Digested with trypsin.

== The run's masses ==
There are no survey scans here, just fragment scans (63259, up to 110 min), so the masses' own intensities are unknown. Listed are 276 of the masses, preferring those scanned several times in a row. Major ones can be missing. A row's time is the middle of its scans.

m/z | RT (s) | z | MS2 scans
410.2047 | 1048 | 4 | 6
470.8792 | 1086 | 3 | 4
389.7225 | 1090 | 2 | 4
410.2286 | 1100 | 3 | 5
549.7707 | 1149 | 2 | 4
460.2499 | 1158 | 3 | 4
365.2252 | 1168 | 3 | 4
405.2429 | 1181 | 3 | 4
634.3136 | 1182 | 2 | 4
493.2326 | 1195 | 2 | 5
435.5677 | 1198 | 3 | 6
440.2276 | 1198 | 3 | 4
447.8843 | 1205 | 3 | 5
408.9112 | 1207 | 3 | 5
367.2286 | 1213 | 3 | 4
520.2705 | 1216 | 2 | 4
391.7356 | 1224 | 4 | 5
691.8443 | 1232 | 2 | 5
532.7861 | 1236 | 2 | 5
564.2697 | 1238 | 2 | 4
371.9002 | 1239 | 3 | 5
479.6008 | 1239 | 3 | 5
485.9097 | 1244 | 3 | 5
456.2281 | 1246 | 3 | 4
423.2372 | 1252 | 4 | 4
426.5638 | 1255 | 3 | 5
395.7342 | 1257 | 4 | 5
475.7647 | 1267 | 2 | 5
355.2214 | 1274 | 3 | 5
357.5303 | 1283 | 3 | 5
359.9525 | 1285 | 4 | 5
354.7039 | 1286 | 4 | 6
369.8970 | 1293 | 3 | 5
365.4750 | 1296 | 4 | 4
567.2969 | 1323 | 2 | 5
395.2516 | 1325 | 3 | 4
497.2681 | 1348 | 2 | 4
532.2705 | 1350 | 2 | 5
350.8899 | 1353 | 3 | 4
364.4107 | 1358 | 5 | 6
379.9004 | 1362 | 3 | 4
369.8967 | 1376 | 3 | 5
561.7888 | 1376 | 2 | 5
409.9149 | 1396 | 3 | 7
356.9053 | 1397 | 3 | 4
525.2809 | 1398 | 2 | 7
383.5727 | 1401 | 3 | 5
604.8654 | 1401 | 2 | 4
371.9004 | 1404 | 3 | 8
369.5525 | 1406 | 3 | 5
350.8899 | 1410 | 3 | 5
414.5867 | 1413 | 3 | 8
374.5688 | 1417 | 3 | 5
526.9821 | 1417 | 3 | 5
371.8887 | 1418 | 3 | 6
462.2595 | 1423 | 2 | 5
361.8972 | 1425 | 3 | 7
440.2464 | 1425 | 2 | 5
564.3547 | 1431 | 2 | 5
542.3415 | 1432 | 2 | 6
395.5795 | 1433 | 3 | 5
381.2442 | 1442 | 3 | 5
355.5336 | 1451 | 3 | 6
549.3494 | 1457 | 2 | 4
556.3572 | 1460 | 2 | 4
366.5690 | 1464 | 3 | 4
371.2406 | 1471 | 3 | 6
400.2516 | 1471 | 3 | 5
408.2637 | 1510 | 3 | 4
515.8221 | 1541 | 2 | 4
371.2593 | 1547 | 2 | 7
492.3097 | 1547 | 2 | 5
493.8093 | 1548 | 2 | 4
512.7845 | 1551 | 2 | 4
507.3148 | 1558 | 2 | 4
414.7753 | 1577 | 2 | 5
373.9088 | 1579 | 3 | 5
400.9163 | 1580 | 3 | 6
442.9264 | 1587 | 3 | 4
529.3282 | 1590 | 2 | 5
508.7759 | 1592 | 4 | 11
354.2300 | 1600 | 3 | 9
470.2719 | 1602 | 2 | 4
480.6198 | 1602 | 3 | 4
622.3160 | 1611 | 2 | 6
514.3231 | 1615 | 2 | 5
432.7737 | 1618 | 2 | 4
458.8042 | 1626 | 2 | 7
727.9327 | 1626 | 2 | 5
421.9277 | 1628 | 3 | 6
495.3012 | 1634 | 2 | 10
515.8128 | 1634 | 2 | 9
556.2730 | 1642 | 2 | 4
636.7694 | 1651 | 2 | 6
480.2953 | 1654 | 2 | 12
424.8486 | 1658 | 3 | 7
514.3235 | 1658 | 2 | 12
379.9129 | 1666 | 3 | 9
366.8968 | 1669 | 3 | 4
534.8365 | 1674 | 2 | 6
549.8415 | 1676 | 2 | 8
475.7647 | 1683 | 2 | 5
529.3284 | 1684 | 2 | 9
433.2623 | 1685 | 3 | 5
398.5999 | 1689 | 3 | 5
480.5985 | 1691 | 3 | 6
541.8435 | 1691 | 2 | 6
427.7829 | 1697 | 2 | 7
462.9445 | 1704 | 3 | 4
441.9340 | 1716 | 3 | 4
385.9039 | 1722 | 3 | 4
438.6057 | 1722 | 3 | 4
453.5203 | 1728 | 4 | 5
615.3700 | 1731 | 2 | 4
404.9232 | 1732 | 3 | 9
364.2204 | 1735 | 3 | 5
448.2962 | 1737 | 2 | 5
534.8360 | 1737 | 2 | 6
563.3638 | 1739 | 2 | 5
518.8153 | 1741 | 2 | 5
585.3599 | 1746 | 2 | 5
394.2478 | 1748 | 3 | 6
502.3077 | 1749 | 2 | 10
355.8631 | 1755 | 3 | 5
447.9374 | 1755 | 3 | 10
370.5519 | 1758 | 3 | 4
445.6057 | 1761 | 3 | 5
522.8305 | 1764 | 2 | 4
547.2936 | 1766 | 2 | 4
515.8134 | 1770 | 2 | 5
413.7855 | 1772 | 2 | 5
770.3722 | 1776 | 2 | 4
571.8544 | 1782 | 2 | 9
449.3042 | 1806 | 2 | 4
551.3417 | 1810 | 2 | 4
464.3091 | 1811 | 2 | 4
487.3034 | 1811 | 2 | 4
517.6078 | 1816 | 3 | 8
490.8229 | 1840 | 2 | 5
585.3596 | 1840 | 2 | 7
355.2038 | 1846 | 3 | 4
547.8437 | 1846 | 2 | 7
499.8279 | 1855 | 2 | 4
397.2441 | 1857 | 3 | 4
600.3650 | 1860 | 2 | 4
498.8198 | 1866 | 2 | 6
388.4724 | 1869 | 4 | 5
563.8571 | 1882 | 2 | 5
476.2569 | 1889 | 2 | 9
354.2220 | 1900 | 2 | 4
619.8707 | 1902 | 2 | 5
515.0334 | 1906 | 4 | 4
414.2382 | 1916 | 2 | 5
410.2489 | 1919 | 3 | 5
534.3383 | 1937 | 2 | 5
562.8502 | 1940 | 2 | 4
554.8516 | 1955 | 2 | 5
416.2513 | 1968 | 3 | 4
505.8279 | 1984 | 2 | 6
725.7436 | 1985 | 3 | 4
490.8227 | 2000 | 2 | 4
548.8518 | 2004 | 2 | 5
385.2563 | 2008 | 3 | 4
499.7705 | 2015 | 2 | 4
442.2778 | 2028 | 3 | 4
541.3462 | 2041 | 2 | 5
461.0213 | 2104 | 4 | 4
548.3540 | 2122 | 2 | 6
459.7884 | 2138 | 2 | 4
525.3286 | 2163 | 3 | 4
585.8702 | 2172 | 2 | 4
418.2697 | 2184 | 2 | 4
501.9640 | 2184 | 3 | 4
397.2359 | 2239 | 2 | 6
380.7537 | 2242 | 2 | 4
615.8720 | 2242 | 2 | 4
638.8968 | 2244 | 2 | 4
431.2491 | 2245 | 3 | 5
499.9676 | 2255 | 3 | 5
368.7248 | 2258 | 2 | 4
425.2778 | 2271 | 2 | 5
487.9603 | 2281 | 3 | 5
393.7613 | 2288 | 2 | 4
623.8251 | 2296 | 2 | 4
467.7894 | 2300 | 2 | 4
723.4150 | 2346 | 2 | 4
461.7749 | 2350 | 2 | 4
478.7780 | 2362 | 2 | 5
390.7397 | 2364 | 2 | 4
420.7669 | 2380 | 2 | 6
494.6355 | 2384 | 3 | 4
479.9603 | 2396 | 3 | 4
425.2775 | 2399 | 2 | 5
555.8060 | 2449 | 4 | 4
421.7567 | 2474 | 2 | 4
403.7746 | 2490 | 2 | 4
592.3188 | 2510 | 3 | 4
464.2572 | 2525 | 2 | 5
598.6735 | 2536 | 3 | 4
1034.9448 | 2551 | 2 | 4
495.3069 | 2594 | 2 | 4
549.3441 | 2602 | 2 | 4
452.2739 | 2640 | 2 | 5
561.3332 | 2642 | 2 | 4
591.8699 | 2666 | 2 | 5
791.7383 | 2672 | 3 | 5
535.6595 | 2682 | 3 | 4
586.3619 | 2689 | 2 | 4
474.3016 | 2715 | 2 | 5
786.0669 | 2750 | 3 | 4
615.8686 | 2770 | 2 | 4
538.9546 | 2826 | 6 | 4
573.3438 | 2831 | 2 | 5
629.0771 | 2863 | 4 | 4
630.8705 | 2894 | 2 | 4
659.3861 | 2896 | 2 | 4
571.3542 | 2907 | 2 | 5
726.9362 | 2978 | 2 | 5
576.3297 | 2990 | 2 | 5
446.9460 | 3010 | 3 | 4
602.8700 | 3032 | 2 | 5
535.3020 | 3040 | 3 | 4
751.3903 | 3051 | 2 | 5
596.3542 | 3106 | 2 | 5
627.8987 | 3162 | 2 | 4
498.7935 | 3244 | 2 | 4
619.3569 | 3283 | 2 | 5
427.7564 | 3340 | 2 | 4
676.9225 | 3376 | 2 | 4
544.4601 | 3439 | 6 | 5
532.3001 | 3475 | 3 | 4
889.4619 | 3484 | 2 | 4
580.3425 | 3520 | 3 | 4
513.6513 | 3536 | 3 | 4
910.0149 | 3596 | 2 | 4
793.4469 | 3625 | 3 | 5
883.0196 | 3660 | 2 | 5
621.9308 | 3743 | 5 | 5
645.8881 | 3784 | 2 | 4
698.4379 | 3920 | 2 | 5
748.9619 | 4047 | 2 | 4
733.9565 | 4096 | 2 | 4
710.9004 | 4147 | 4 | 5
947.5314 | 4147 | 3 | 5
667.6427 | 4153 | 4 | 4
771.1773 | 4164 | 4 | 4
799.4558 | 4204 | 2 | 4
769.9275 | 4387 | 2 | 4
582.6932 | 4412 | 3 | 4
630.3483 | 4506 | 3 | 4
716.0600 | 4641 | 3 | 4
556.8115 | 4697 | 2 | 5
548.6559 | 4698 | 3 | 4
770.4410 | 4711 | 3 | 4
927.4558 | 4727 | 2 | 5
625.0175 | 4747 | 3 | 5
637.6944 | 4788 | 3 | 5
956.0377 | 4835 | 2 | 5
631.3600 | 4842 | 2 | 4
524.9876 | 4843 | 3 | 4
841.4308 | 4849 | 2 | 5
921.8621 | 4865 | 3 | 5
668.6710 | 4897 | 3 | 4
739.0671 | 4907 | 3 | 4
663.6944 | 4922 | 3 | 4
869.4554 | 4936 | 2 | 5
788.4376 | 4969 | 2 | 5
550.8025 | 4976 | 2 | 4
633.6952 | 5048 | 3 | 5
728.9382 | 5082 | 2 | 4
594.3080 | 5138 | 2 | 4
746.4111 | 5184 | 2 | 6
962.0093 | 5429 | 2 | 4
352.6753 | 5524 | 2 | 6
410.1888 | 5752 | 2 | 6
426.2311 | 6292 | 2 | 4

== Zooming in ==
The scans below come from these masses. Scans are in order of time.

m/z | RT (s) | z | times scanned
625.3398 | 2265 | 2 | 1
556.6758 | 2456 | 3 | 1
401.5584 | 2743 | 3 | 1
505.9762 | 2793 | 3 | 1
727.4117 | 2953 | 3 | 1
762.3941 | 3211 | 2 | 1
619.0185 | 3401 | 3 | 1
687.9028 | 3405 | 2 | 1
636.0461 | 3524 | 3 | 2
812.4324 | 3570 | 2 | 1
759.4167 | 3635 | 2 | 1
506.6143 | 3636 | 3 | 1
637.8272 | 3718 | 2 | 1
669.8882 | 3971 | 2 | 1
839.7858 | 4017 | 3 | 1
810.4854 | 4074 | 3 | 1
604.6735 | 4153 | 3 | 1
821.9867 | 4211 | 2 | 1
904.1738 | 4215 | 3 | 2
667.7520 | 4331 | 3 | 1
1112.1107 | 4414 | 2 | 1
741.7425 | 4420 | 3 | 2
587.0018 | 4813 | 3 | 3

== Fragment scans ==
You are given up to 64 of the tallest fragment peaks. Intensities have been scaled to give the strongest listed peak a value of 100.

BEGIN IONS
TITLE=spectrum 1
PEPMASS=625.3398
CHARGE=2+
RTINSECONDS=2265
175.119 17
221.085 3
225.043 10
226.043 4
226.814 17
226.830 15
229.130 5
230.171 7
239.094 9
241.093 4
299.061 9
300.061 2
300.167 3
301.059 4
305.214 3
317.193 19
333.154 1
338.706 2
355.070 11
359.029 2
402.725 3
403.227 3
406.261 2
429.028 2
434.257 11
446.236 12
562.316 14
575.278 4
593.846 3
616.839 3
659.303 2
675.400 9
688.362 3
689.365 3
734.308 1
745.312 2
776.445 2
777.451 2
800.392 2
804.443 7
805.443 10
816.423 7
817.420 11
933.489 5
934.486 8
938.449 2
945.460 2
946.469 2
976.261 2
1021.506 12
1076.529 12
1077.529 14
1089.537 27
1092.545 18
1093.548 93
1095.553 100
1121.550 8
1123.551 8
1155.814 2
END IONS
Peak annotations:
y1	175.119
y2-NH3	229.130
y3-NH3	300.167
cleaved tag	305.214
y3	317.193
a1	406.261
b1	434.257
y4	446.236
b2	562.316
y5	575.278
b3	675.400
y6	688.362
a4	776.445
b4	804.443
y7	816.423
b5	933.489
Suggested sequence: [TMTpro]-EQIEEAAR
Conf.: very strong, 99%

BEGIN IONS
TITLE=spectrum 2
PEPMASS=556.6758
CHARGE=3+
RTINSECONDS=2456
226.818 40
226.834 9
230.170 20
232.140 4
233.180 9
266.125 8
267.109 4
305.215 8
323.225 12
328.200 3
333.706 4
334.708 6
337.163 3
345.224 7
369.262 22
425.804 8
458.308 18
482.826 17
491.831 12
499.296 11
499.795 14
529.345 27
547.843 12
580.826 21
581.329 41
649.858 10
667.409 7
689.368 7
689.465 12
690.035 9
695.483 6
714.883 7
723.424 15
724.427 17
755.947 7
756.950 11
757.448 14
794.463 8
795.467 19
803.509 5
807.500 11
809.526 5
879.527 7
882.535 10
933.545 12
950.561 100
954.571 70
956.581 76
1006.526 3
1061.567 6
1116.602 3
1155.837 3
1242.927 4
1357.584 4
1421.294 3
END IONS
Peak annotations: none
Suggested sequence: unassigned

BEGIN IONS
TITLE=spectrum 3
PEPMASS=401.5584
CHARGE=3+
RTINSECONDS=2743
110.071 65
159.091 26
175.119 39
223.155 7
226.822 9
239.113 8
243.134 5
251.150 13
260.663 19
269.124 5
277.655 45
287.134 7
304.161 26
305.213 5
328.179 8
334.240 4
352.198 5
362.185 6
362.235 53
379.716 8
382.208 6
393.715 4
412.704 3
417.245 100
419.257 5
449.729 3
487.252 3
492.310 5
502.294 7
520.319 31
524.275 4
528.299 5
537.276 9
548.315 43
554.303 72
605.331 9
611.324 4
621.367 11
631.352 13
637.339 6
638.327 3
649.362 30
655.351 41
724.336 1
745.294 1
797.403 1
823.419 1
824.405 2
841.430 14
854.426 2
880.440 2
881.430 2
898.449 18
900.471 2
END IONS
Peak annotations:
H immonium	110.071
W immonium	159.091
y1	175.119
int HL-CO	223.155
int TH	239.113
int LE	243.134
int HL	251.150
y4++	277.655
y2-NH3	287.134
y2	304.161
cleaved tag	305.213
y5++	328.179
a1	334.240
int THL	352.198
b1	362.235
b4++	393.715
y6-NH3++	412.704
y3	417.245
a2	520.319
y4-NH3	537.276
b2	548.315
y4	554.303
a3	621.367
b3-H2O	631.352
y5-H2O	637.339
y5-NH3	638.327
b3	649.362
y5	655.351
y6-H2O	823.419
y6-NH3	824.405
y6	841.430
Suggested sequence: [TMTpro]-GWTHLER
Conf.: very strong, 99%

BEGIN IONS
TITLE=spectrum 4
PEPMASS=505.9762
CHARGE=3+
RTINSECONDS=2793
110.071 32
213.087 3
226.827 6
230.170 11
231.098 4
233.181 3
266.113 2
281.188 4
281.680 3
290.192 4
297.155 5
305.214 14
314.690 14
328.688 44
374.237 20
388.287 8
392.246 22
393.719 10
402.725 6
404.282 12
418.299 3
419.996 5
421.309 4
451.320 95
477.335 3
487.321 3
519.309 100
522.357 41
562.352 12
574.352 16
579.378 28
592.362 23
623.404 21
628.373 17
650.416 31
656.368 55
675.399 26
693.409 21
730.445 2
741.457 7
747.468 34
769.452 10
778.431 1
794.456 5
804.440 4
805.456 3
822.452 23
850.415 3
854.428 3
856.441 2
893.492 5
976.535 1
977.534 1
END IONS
Peak annotations:
H immonium	110.071
y2-NH3++	281.680
y2++	290.192
int PAQ	297.155
cleaved tag	305.214
b3++	328.688
y4++	374.237
b1	404.282
y1	451.320
b2	519.309
y2-NH3	562.352
y2	579.378
a3	628.373
y3	650.416
b3	656.368
y4-NH3	730.445
a4	741.457
y4	747.468
b4	769.452
Suggested sequence: [TMTpro]-VDHLPAQK[TMTpro]
Conf.: very strong, 99%
Apparently also in the isolation window: [TMTpro]-SLSTEATAK[TMTpro] (3+, m/z 505.97): y2 522.357, b3 592.362, y3 623.404, b4 693.409, b5 822.452, b6 893.492

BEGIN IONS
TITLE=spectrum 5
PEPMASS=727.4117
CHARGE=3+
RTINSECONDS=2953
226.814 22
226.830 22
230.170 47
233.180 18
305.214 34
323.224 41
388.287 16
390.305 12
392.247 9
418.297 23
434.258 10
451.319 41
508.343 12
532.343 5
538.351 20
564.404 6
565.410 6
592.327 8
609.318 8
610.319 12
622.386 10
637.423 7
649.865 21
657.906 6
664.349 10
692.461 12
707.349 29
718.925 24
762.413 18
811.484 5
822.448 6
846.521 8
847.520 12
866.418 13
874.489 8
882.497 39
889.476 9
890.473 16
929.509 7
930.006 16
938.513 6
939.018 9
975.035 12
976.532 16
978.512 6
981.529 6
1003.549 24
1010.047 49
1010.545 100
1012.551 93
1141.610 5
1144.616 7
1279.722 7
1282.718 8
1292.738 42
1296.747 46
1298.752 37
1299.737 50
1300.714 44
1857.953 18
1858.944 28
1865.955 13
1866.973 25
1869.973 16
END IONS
Peak annotations:
cleaved tag	305.214
b1	434.258
y1	451.319
y2	508.343
y3	622.386
b6++	649.865
y6++	657.906
b3	664.349
b5	866.418
y5	882.497
Suggested sequence: [TMTpro]-ETEAMK[TMTpro]PYNGK[TMTpro]
Conf.: very strong, 99%

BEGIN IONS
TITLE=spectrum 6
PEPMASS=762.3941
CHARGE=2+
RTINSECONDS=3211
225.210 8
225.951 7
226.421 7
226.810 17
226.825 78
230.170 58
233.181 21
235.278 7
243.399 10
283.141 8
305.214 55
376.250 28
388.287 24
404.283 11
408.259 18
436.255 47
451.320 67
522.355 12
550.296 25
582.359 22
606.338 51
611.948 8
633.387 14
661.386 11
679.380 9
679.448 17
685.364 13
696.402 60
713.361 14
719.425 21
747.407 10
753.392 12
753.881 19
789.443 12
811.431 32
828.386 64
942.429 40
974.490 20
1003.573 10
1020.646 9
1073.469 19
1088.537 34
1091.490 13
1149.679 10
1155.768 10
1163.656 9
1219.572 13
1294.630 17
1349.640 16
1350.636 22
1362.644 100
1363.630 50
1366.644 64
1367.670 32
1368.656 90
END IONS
Peak annotations:
cleaved tag	305.214
a1	408.259
b1	436.255
y1	451.320
b2	550.296
y2	582.359
y3-NH3	679.380
a3	685.364
y3	696.402
b3	713.361
precursor-H2O++	753.392
precursor-NH3++	753.881
y4	811.431
b4	828.386
b5	942.429
y5	974.490
b6	1073.469
y6	1088.537
Suggested sequence: [TMTpro]-MNYDNMK[TMTpro]
Conf.: very strong, 99%

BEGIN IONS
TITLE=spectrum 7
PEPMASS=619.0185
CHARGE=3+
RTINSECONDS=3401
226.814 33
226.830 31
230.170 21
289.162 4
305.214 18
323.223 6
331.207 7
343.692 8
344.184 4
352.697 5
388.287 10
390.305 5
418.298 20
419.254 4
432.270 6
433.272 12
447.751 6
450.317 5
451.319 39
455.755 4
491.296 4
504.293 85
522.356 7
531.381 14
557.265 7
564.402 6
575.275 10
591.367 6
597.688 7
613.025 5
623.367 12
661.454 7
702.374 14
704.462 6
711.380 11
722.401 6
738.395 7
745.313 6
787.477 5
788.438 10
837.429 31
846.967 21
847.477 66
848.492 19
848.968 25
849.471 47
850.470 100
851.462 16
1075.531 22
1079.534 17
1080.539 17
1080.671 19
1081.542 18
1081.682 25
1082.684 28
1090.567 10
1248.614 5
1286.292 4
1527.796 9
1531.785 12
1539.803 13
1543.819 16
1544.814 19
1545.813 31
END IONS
Peak annotations:
cleaved tag	305.214
a1	390.305
b1	418.298
y5++	447.751
y1	451.319
y6++	504.293
b2	531.381
y3	623.367
b10++	702.374
y4	738.395
b5	847.477
Suggested sequence: [TMTpro]-LISNDLRDGDK[TMTpro] with an M+1 precursor
Conf.: moderate, 75%
Competing matches: [TMTpro]-LISN[Deamidated]DLRDGDK[TMTpro] - very weak, 15%
Either deamidation, or the instrument picked a heavier isotope.

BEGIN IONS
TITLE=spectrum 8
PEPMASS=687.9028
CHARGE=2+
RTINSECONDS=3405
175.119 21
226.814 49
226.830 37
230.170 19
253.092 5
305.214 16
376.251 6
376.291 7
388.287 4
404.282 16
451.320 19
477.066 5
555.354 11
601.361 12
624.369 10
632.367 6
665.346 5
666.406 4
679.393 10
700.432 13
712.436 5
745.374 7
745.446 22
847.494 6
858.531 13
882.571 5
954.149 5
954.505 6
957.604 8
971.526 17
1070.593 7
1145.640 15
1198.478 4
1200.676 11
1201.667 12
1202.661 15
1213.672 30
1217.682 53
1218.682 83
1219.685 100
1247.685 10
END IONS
Peak annotations:
y1	175.119
cleaved tag	305.214
a1	376.291
b1	404.282
b4	632.367
precursor-NH3++	679.393
b5	745.446
b6	858.531
y9-NH3	954.505
b7	957.604
y9	971.526
b9	1200.676
Suggested sequence: [TMTpro]-VNGGLLVQDR
Conf.: very strong, 99%

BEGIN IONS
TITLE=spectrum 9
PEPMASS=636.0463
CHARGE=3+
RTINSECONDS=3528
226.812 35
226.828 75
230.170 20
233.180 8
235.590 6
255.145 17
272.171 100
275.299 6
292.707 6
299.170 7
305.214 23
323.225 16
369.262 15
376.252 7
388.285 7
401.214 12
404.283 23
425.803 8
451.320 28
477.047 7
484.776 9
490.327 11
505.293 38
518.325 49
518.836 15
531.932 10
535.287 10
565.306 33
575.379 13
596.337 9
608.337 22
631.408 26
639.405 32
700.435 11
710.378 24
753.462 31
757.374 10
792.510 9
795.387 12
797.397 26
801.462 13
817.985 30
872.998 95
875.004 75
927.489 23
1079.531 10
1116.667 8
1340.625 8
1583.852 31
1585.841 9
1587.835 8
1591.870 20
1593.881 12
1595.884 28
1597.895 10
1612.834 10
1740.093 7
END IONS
Peak annotations:
y2-NH3	255.145
y2	272.171
int GLQ	299.170
cleaved tag	305.214
b1++	369.262
y3	401.214
b2++	425.803
b3++	490.327
b4++	518.836
b5++	575.379
b6++	639.405
b8++	753.462
b9++	817.985
y8	927.489
Suggested sequence: [TMTpro]-K[TMTpro]LEGLQVEEPR
Conf.: very strong, 99%

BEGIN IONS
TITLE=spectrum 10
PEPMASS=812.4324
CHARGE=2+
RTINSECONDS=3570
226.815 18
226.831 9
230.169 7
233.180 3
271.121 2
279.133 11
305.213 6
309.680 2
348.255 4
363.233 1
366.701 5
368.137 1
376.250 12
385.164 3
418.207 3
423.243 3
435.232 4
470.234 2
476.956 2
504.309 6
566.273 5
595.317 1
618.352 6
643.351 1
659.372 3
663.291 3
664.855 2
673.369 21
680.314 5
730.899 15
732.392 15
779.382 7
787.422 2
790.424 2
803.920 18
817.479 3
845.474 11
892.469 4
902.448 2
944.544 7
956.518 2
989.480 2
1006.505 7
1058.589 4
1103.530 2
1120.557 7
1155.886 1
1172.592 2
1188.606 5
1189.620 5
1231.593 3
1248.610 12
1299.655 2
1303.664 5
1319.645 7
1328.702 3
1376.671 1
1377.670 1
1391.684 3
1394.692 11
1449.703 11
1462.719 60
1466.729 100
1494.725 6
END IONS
Peak annotations:
y2	279.133
cleaved tag	305.213
a1	348.255
b1	376.250
y3-NH3	418.207
y3	435.232
int QNNI	470.234
b2	504.309
y4	566.273
b3	618.352
y5-NH3	663.291
b9-NH3++	664.855
b9++	673.369
y5	680.314
b4	732.392
y6	779.382
precursor-NH3++	803.920
a5	817.479
b5	845.474
y7	892.469
b6	944.544
y8-NH3	989.480
y8	1006.505
b7	1058.589
y9-NH3	1103.530
y9	1120.557
b8-NH3	1172.592
b8	1189.620
y10-NH3	1231.593
y10	1248.610
b9-NH3	1328.702
Suggested sequence: [TMTpro]-AQNNIVNMRPY
Conf.: very strong, 99%

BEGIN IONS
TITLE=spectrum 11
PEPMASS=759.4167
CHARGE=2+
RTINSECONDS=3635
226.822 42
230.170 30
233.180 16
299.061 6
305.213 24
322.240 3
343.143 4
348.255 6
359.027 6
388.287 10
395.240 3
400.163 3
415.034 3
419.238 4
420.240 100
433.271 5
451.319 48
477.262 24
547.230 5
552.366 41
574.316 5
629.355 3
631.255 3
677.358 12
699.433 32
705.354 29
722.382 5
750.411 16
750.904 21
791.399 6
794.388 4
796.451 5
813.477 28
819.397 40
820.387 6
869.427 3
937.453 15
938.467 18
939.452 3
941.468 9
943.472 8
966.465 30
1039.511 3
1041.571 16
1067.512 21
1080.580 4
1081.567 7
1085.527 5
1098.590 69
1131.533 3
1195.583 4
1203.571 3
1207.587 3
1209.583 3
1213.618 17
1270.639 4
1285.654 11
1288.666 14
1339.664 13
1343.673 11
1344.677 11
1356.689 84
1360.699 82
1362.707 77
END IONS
Peak annotations:
cleaved tag	305.213
int PMN	343.143
int GPMN	400.163
b1	420.240
y1	451.319
b2	477.262
y2	552.366
b3	574.316
a4	677.358
y3	699.433
b4	705.354
precursor-H2O++	750.411
precursor-NH3++	750.904
a5	791.399
y4-NH3	796.451
y4	813.477
b5	819.397
a6	938.467
b6	966.465
a7	1039.511
y6	1041.571
b7	1067.512
y7-H2O	1080.580
y7-NH3	1081.567
y7	1098.590
Suggested sequence: [TMTpro]-DGPMNFTK[TMTpro]
Conf.: very strong, 99%

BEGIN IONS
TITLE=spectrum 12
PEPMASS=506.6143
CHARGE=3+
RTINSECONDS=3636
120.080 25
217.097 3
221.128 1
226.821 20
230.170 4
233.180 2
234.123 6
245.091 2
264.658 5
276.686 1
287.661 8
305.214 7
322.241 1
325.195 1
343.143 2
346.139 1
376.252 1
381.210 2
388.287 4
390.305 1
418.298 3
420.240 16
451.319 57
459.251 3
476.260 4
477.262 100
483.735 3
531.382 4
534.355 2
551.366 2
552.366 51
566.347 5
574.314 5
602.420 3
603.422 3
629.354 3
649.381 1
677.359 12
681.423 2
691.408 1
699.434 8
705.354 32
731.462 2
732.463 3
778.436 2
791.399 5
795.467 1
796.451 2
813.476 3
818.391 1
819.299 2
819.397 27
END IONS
The same neutral mass as scan 11, at another charge and at about the same time. Shared peaks include that scan's b2, b3, b4, b5, y1, y2, y3 and y4.
Peak annotations:
F immonium	120.080
y2++	276.686
cleaved tag	305.214
int PMN	343.143
b1	420.240
y1	451.319
b2-H2O	459.251
b2	477.262
y2-H2O	534.355
y2	552.366
b3	574.314
a4	677.359
y3-H2O	681.423
y3	699.434
b4	705.354
a5	791.399
y4-H2O	795.467
y4-NH3	796.451
y4	813.476
b5	819.397
Suggested sequence: [TMTpro]-DGPMNFTK[TMTpro]
Conf.: very strong, 99%

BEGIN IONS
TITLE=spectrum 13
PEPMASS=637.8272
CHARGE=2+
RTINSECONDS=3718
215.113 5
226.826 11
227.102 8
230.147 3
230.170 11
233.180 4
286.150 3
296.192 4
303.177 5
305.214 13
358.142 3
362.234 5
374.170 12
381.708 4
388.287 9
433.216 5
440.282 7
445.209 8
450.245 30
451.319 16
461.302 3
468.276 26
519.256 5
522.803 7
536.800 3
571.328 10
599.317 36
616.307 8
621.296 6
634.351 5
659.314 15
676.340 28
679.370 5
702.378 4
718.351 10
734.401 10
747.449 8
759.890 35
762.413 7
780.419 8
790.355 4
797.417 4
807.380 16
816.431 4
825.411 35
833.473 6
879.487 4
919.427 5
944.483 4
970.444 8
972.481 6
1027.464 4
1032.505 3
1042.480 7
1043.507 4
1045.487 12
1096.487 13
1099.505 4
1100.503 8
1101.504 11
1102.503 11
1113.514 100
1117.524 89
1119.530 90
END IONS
Peak annotations:
y2-NH3	215.113
y3-NH3	286.150
y3	303.177
cleaved tag	305.214
int MPE	358.142
int PEF	374.170
y4-NH3	433.216
a1	440.282
int PEFA	445.209
y4	450.245
b1	468.276
b2	599.317
y6-NH3	659.314
y6	676.340
y7-NH3	790.355
a4	797.417
y7	807.380
b4	825.411
a5	944.483
b5	972.481
Suggested sequence: [TMTpro]-YMPEFAGR
Conf.: very strong, 99%

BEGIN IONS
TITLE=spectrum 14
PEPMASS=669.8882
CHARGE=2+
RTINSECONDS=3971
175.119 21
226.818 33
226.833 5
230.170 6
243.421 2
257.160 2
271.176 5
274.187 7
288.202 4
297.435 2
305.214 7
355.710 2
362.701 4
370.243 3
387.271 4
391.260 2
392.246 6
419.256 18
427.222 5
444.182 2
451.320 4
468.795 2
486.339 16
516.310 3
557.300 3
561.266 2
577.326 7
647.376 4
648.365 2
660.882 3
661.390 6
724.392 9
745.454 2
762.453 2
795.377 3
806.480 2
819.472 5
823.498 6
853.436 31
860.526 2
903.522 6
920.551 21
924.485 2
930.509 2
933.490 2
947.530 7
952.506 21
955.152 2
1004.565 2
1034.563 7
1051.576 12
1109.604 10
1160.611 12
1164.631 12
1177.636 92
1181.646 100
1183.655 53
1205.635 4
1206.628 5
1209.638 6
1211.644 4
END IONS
Peak annotations:
y1	175.119
y2-NH3	271.176
y2	288.202
cleaved tag	305.214
y3-NH3	370.243
y3	387.271
b1	392.246
y4	486.339
b3	577.326
precursor-H2O++	660.882
b4	724.392
y6	762.453
y7	819.472
b5	853.436
y8-NH3	930.509
y8	947.530
b6	952.506
b7	1051.576
Suggested sequence: [TMTpro]-SQGFEVVLR
Conf.: very strong, 99%

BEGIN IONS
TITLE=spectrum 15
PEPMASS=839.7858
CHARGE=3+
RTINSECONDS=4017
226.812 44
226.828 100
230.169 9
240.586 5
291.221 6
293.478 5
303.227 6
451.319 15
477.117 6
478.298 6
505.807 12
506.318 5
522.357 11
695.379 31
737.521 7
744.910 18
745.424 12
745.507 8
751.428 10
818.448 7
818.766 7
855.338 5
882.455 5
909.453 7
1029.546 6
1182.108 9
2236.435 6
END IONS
Peak annotations:
y1	451.319
b4++	505.807
y2	522.357
b7++	695.379
b1	737.521
b8++	744.910
y4	751.428
b9++	818.448
y5	882.455
y6	1029.546
Suggested sequence: [TMTpro]-K[TMTpro]ASDSYEVFMNDAK[TMTpro]
Conf.: very strong, 99%

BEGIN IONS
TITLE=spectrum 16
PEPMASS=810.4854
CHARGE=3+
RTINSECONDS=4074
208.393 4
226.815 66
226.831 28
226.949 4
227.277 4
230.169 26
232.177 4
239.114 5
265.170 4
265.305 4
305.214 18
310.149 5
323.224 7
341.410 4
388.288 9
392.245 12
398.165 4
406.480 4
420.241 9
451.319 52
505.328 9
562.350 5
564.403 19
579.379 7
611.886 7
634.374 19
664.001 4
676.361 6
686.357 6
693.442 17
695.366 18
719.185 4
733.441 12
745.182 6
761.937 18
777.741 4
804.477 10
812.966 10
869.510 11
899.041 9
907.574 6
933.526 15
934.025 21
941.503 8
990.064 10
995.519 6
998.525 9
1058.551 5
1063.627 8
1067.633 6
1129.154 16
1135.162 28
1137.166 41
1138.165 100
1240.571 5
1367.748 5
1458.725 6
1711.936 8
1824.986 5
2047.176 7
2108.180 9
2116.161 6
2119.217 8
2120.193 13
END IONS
Peak annotations:
cleaved tag	305.214
b1	392.245
y1	451.319
b2	505.328
y2	564.403
b6++	611.886
b3	634.374
y3	693.442
b4	733.441
b9++	761.937
precursor-H2O+++	804.477
y5	907.574
b12++	933.526
b12++ 13C	934.025
b13++	990.064
Suggested sequence: [TMTpro]-SLEVGK[TMTpro]NGETLELK[TMTpro]
Conf.: very strong, 99%

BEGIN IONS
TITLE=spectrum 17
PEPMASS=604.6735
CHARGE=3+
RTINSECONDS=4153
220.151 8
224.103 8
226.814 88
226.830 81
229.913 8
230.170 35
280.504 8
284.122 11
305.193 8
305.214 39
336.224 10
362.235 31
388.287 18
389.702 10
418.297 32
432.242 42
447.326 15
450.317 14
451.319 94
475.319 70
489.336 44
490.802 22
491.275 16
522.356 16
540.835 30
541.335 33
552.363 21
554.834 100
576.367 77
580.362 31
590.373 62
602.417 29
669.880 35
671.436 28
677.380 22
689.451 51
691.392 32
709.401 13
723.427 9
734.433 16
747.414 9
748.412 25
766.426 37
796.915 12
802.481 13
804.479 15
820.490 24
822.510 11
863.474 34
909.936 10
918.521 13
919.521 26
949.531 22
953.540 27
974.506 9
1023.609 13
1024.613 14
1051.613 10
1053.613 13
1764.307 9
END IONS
Peak annotations:
int EPG	284.122
cleaved tag	305.214
b1	418.297
y5++	432.242
y1	451.319
b2	489.336
y2	580.362
b3	602.417
b4-H2O	671.436
b4	689.451
y3-H2O	691.392
y3	709.401
y4-H2O	748.412
y4	766.426
b5-H2O	802.481
b5	820.490
y5	863.474
b6	949.531
y6-H2O	974.506
Suggested sequence: [TMTpro]-LAISMEPGEEK[TMTpro]
Conf.: very strong, 99%

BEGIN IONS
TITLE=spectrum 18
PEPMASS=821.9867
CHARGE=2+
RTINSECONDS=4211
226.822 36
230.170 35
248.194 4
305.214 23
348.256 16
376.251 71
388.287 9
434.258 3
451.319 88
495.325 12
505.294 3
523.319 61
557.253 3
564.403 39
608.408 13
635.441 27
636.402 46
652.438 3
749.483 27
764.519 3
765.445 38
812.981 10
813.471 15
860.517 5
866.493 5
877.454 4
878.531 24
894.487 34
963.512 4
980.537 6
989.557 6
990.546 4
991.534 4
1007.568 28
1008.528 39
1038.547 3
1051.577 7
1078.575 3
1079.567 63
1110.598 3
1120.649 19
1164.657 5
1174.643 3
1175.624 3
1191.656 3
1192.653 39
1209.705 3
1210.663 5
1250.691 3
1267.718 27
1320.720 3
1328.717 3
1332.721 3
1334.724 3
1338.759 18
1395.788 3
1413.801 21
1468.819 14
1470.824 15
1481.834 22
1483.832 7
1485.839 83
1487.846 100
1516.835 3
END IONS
Peak annotations:
cleaved tag	305.214
a1	348.256
b1	376.251
y1	451.319
a2	495.325
b2	523.319
y2	564.403
a3	608.408
y3	635.441
b3	636.402
y4	749.483
b4	765.445
precursor-H2O++	812.981
precursor-NH3++	813.471
y5-H2O	860.517
a5	866.493
y5	878.531
b5	894.487
a6	980.537
y6-H2O	989.557
y6-NH3	990.546
y6	1007.568
b6	1008.528
a7	1051.577
b7	1079.567
y7	1120.649
a8	1164.657
b8-H2O	1174.643
b8-NH3	1175.624
b8	1192.653
y8-NH3	1250.691
y8	1267.718
Suggested sequence: [TMTpro]-AFIEENALK[TMTpro]
Conf.: very strong, 99%

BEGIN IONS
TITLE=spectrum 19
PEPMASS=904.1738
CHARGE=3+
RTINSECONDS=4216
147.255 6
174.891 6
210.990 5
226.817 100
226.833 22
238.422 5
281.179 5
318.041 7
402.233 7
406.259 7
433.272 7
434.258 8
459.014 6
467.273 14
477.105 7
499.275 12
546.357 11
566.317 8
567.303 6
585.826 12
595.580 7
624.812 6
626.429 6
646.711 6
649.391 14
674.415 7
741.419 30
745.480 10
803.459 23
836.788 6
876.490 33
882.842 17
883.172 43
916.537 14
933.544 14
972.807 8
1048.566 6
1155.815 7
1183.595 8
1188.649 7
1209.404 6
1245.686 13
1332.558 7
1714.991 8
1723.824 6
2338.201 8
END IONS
Peak annotations:
b1	433.272
y6-CH4SO++	467.273
y6++	499.275
b2	546.357
b3	674.415
b4	803.459
precursor-CH4SO+++	882.842
precursor-CH4SO+++ 13C	883.172
b5	916.537
y6-CH4SO	933.544
y7-CH4SO	1048.566
y8	1183.595
b8	1188.649
Suggested sequence: [TMTpro]-QIQEINTGILIAN[Deamidated]GADM[Oxidation]K[TMTpro]R
Conf.: moderate, 75%

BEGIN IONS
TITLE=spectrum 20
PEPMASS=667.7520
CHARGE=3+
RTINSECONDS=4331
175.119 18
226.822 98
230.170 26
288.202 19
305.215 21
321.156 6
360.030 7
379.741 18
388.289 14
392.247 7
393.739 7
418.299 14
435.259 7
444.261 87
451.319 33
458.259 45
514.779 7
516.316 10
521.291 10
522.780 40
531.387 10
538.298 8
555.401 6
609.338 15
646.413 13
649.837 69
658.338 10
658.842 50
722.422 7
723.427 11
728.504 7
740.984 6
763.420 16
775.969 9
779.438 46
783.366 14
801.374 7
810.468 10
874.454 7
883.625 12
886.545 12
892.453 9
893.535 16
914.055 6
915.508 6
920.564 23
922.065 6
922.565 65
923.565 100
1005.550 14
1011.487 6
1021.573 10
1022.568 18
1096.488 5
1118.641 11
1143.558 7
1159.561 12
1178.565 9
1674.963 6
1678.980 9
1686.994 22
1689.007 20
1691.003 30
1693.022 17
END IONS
Peak annotations:
cleaved tag	305.215
b1	392.247
y1	451.319
b2	521.291
y4++	555.401
y7++	740.984
b4	763.420
b8++	775.969
b5-H2O	874.454
y2	883.625
b5	892.453
b6	1005.550
b7	1118.641
Suggested sequence: [TMTpro]-SQ[Deamidated]LEEIIK[TMTpro]K[TMTpro]
Conf.: strong, 85%

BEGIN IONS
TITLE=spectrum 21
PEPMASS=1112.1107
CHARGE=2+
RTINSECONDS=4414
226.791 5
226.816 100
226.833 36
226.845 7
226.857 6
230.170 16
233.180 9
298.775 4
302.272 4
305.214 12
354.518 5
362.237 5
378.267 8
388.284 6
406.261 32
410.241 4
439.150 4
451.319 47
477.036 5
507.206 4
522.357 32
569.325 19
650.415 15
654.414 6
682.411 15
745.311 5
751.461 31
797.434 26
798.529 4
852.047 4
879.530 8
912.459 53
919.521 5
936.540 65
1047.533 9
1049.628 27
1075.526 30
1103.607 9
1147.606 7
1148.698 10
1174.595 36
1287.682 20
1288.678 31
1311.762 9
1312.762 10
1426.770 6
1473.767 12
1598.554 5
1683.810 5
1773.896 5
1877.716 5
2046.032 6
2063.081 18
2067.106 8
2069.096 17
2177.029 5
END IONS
Peak annotations:
cleaved tag	305.214
a1	378.267
b1	406.261
y1	451.319
int YLDD	507.206
y2	522.357
b2	569.325
y3	650.415
a3	654.414
b3	682.411
y4	751.461
b4	797.434
y5	879.530
b5	912.459
y6-NH3	919.521
y6	936.540
a6	1047.533
y7	1049.628
b6	1075.526
precursor-NH3++	1103.607
y8	1148.698
b7	1174.595
b8	1287.682
b8 13C	1288.678
y9	1311.762
y9 13C	1312.762
y10	1426.770
Suggested sequence: [TMTpro]-TYLDDYVIGQTQAK[TMTpro]
Conf.: very strong, 99%

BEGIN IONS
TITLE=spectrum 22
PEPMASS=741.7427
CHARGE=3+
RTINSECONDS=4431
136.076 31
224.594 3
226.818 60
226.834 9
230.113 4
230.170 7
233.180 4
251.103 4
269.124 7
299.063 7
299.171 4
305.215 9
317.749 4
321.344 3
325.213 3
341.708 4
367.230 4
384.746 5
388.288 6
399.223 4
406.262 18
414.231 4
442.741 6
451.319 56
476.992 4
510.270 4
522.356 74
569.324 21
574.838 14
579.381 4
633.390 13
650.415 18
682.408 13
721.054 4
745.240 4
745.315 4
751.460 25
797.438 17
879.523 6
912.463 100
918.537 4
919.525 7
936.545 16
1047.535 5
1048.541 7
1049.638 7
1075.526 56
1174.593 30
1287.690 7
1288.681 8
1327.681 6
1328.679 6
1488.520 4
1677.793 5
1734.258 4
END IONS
The same neutral mass as scan 21, in a different charge state and at about the same time. Recurring here: that scan's b7, b8, y1, y2, y3, y4, y5 and y6.
Peak annotations:
Y immonium	136.076
int QT	230.113
int IGQ	299.171
cleaved tag	305.215
y4-H2O++	367.230
b1	406.262
y1	451.319
y2	522.356
b2	569.324
y3-NH3	633.390
y3	650.415
b3	682.408
y4	751.460
b4	797.438
y5	879.523
b5	912.463
y6-H2O	918.537
y6	936.545
a6	1047.535
a6 13C	1048.541
b6	1075.526
b7	1174.593
b8	1287.690
Suggested sequence: [TMTpro]-TYLDDYVIGQTQAK[TMTpro]
Conf.: very strong, 99%

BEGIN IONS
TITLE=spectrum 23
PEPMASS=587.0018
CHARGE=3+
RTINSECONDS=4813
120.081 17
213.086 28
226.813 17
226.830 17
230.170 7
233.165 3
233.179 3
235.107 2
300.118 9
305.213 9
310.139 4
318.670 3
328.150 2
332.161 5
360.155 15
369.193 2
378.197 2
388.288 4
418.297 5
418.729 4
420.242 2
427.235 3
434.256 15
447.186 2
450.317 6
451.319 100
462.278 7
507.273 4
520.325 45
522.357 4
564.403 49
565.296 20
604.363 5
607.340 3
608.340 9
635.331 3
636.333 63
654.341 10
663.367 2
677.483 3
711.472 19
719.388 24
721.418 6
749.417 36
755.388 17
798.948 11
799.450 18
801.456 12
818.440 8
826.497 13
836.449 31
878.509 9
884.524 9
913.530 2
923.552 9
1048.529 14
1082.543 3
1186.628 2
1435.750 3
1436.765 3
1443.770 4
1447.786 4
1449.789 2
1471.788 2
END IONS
Peak annotations:
F immonium	120.081
int PD	213.086
int SPD	300.118
cleaved tag	305.213
int PDF	360.155
b1	434.256
int SPDF	447.186
y1	451.319
y5++	462.278
y2	564.403
b2	565.296
a3	608.340
b3	636.333
y3	711.472
a4	721.418
b4	749.417
b5-H2O	818.440
y4	826.497
b5	836.449
y5	923.552
b7	1048.529
Suggested sequence: [TMTpro]-EMALSPDFIK[TMTpro]
Conf.: very strong, 99%

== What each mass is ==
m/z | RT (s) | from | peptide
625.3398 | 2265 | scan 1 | [TMTpro]-EQIEEAAR
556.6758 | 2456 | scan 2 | not assigned
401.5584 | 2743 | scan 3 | [TMTpro]-GWTHLER
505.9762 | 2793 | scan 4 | [TMTpro]-VDHLPAQK[TMTpro]
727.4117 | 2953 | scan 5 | [TMTpro]-ETEAMK[TMTpro]PYNGK[TMTpro]
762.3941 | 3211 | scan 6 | [TMTpro]-MNYDNMK[TMTpro]
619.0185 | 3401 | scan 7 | [TMTpro]-LISNDLRDGDK[TMTpro] with an M+1 precursor (uncertain)
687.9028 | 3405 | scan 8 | [TMTpro]-VNGGLLVQDR
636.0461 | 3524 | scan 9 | [TMTpro]-K[TMTpro]LEGLQVEEPR
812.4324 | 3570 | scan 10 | [TMTpro]-AQNNIVNMRPY
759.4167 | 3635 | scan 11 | [TMTpro]-DGPMNFTK[TMTpro]
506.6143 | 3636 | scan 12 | [TMTpro]-DGPMNFTK[TMTpro]
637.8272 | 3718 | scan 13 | [TMTpro]-YMPEFAGR
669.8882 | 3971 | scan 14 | [TMTpro]-SQGFEVVLR
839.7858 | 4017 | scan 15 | [TMTpro]-K[TMTpro]ASDSYEVFMNDAK[TMTpro]
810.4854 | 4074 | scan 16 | [TMTpro]-SLEVGK[TMTpro]NGETLELK[TMTpro]
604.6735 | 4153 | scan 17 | [TMTpro]-LAISMEPGEEK[TMTpro]
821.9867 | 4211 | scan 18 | [TMTpro]-AFIEENALK[TMTpro]
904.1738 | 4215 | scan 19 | [TMTpro]-QIQEINTGILIAN[Deamidated]GADM[Oxidation]K[TMTpro]R (uncertain)
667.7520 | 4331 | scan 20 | [TMTpro]-SQ[Deamidated]LEEIIK[TMTpro]K[TMTpro]
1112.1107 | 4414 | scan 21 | [TMTpro]-TYLDDYVIGQTQAK[TMTpro]
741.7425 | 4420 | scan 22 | [TMTpro]-TYLDDYVIGQTQAK[TMTpro]
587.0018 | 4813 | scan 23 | [TMTpro]-EMALSPDFIK[TMTpro]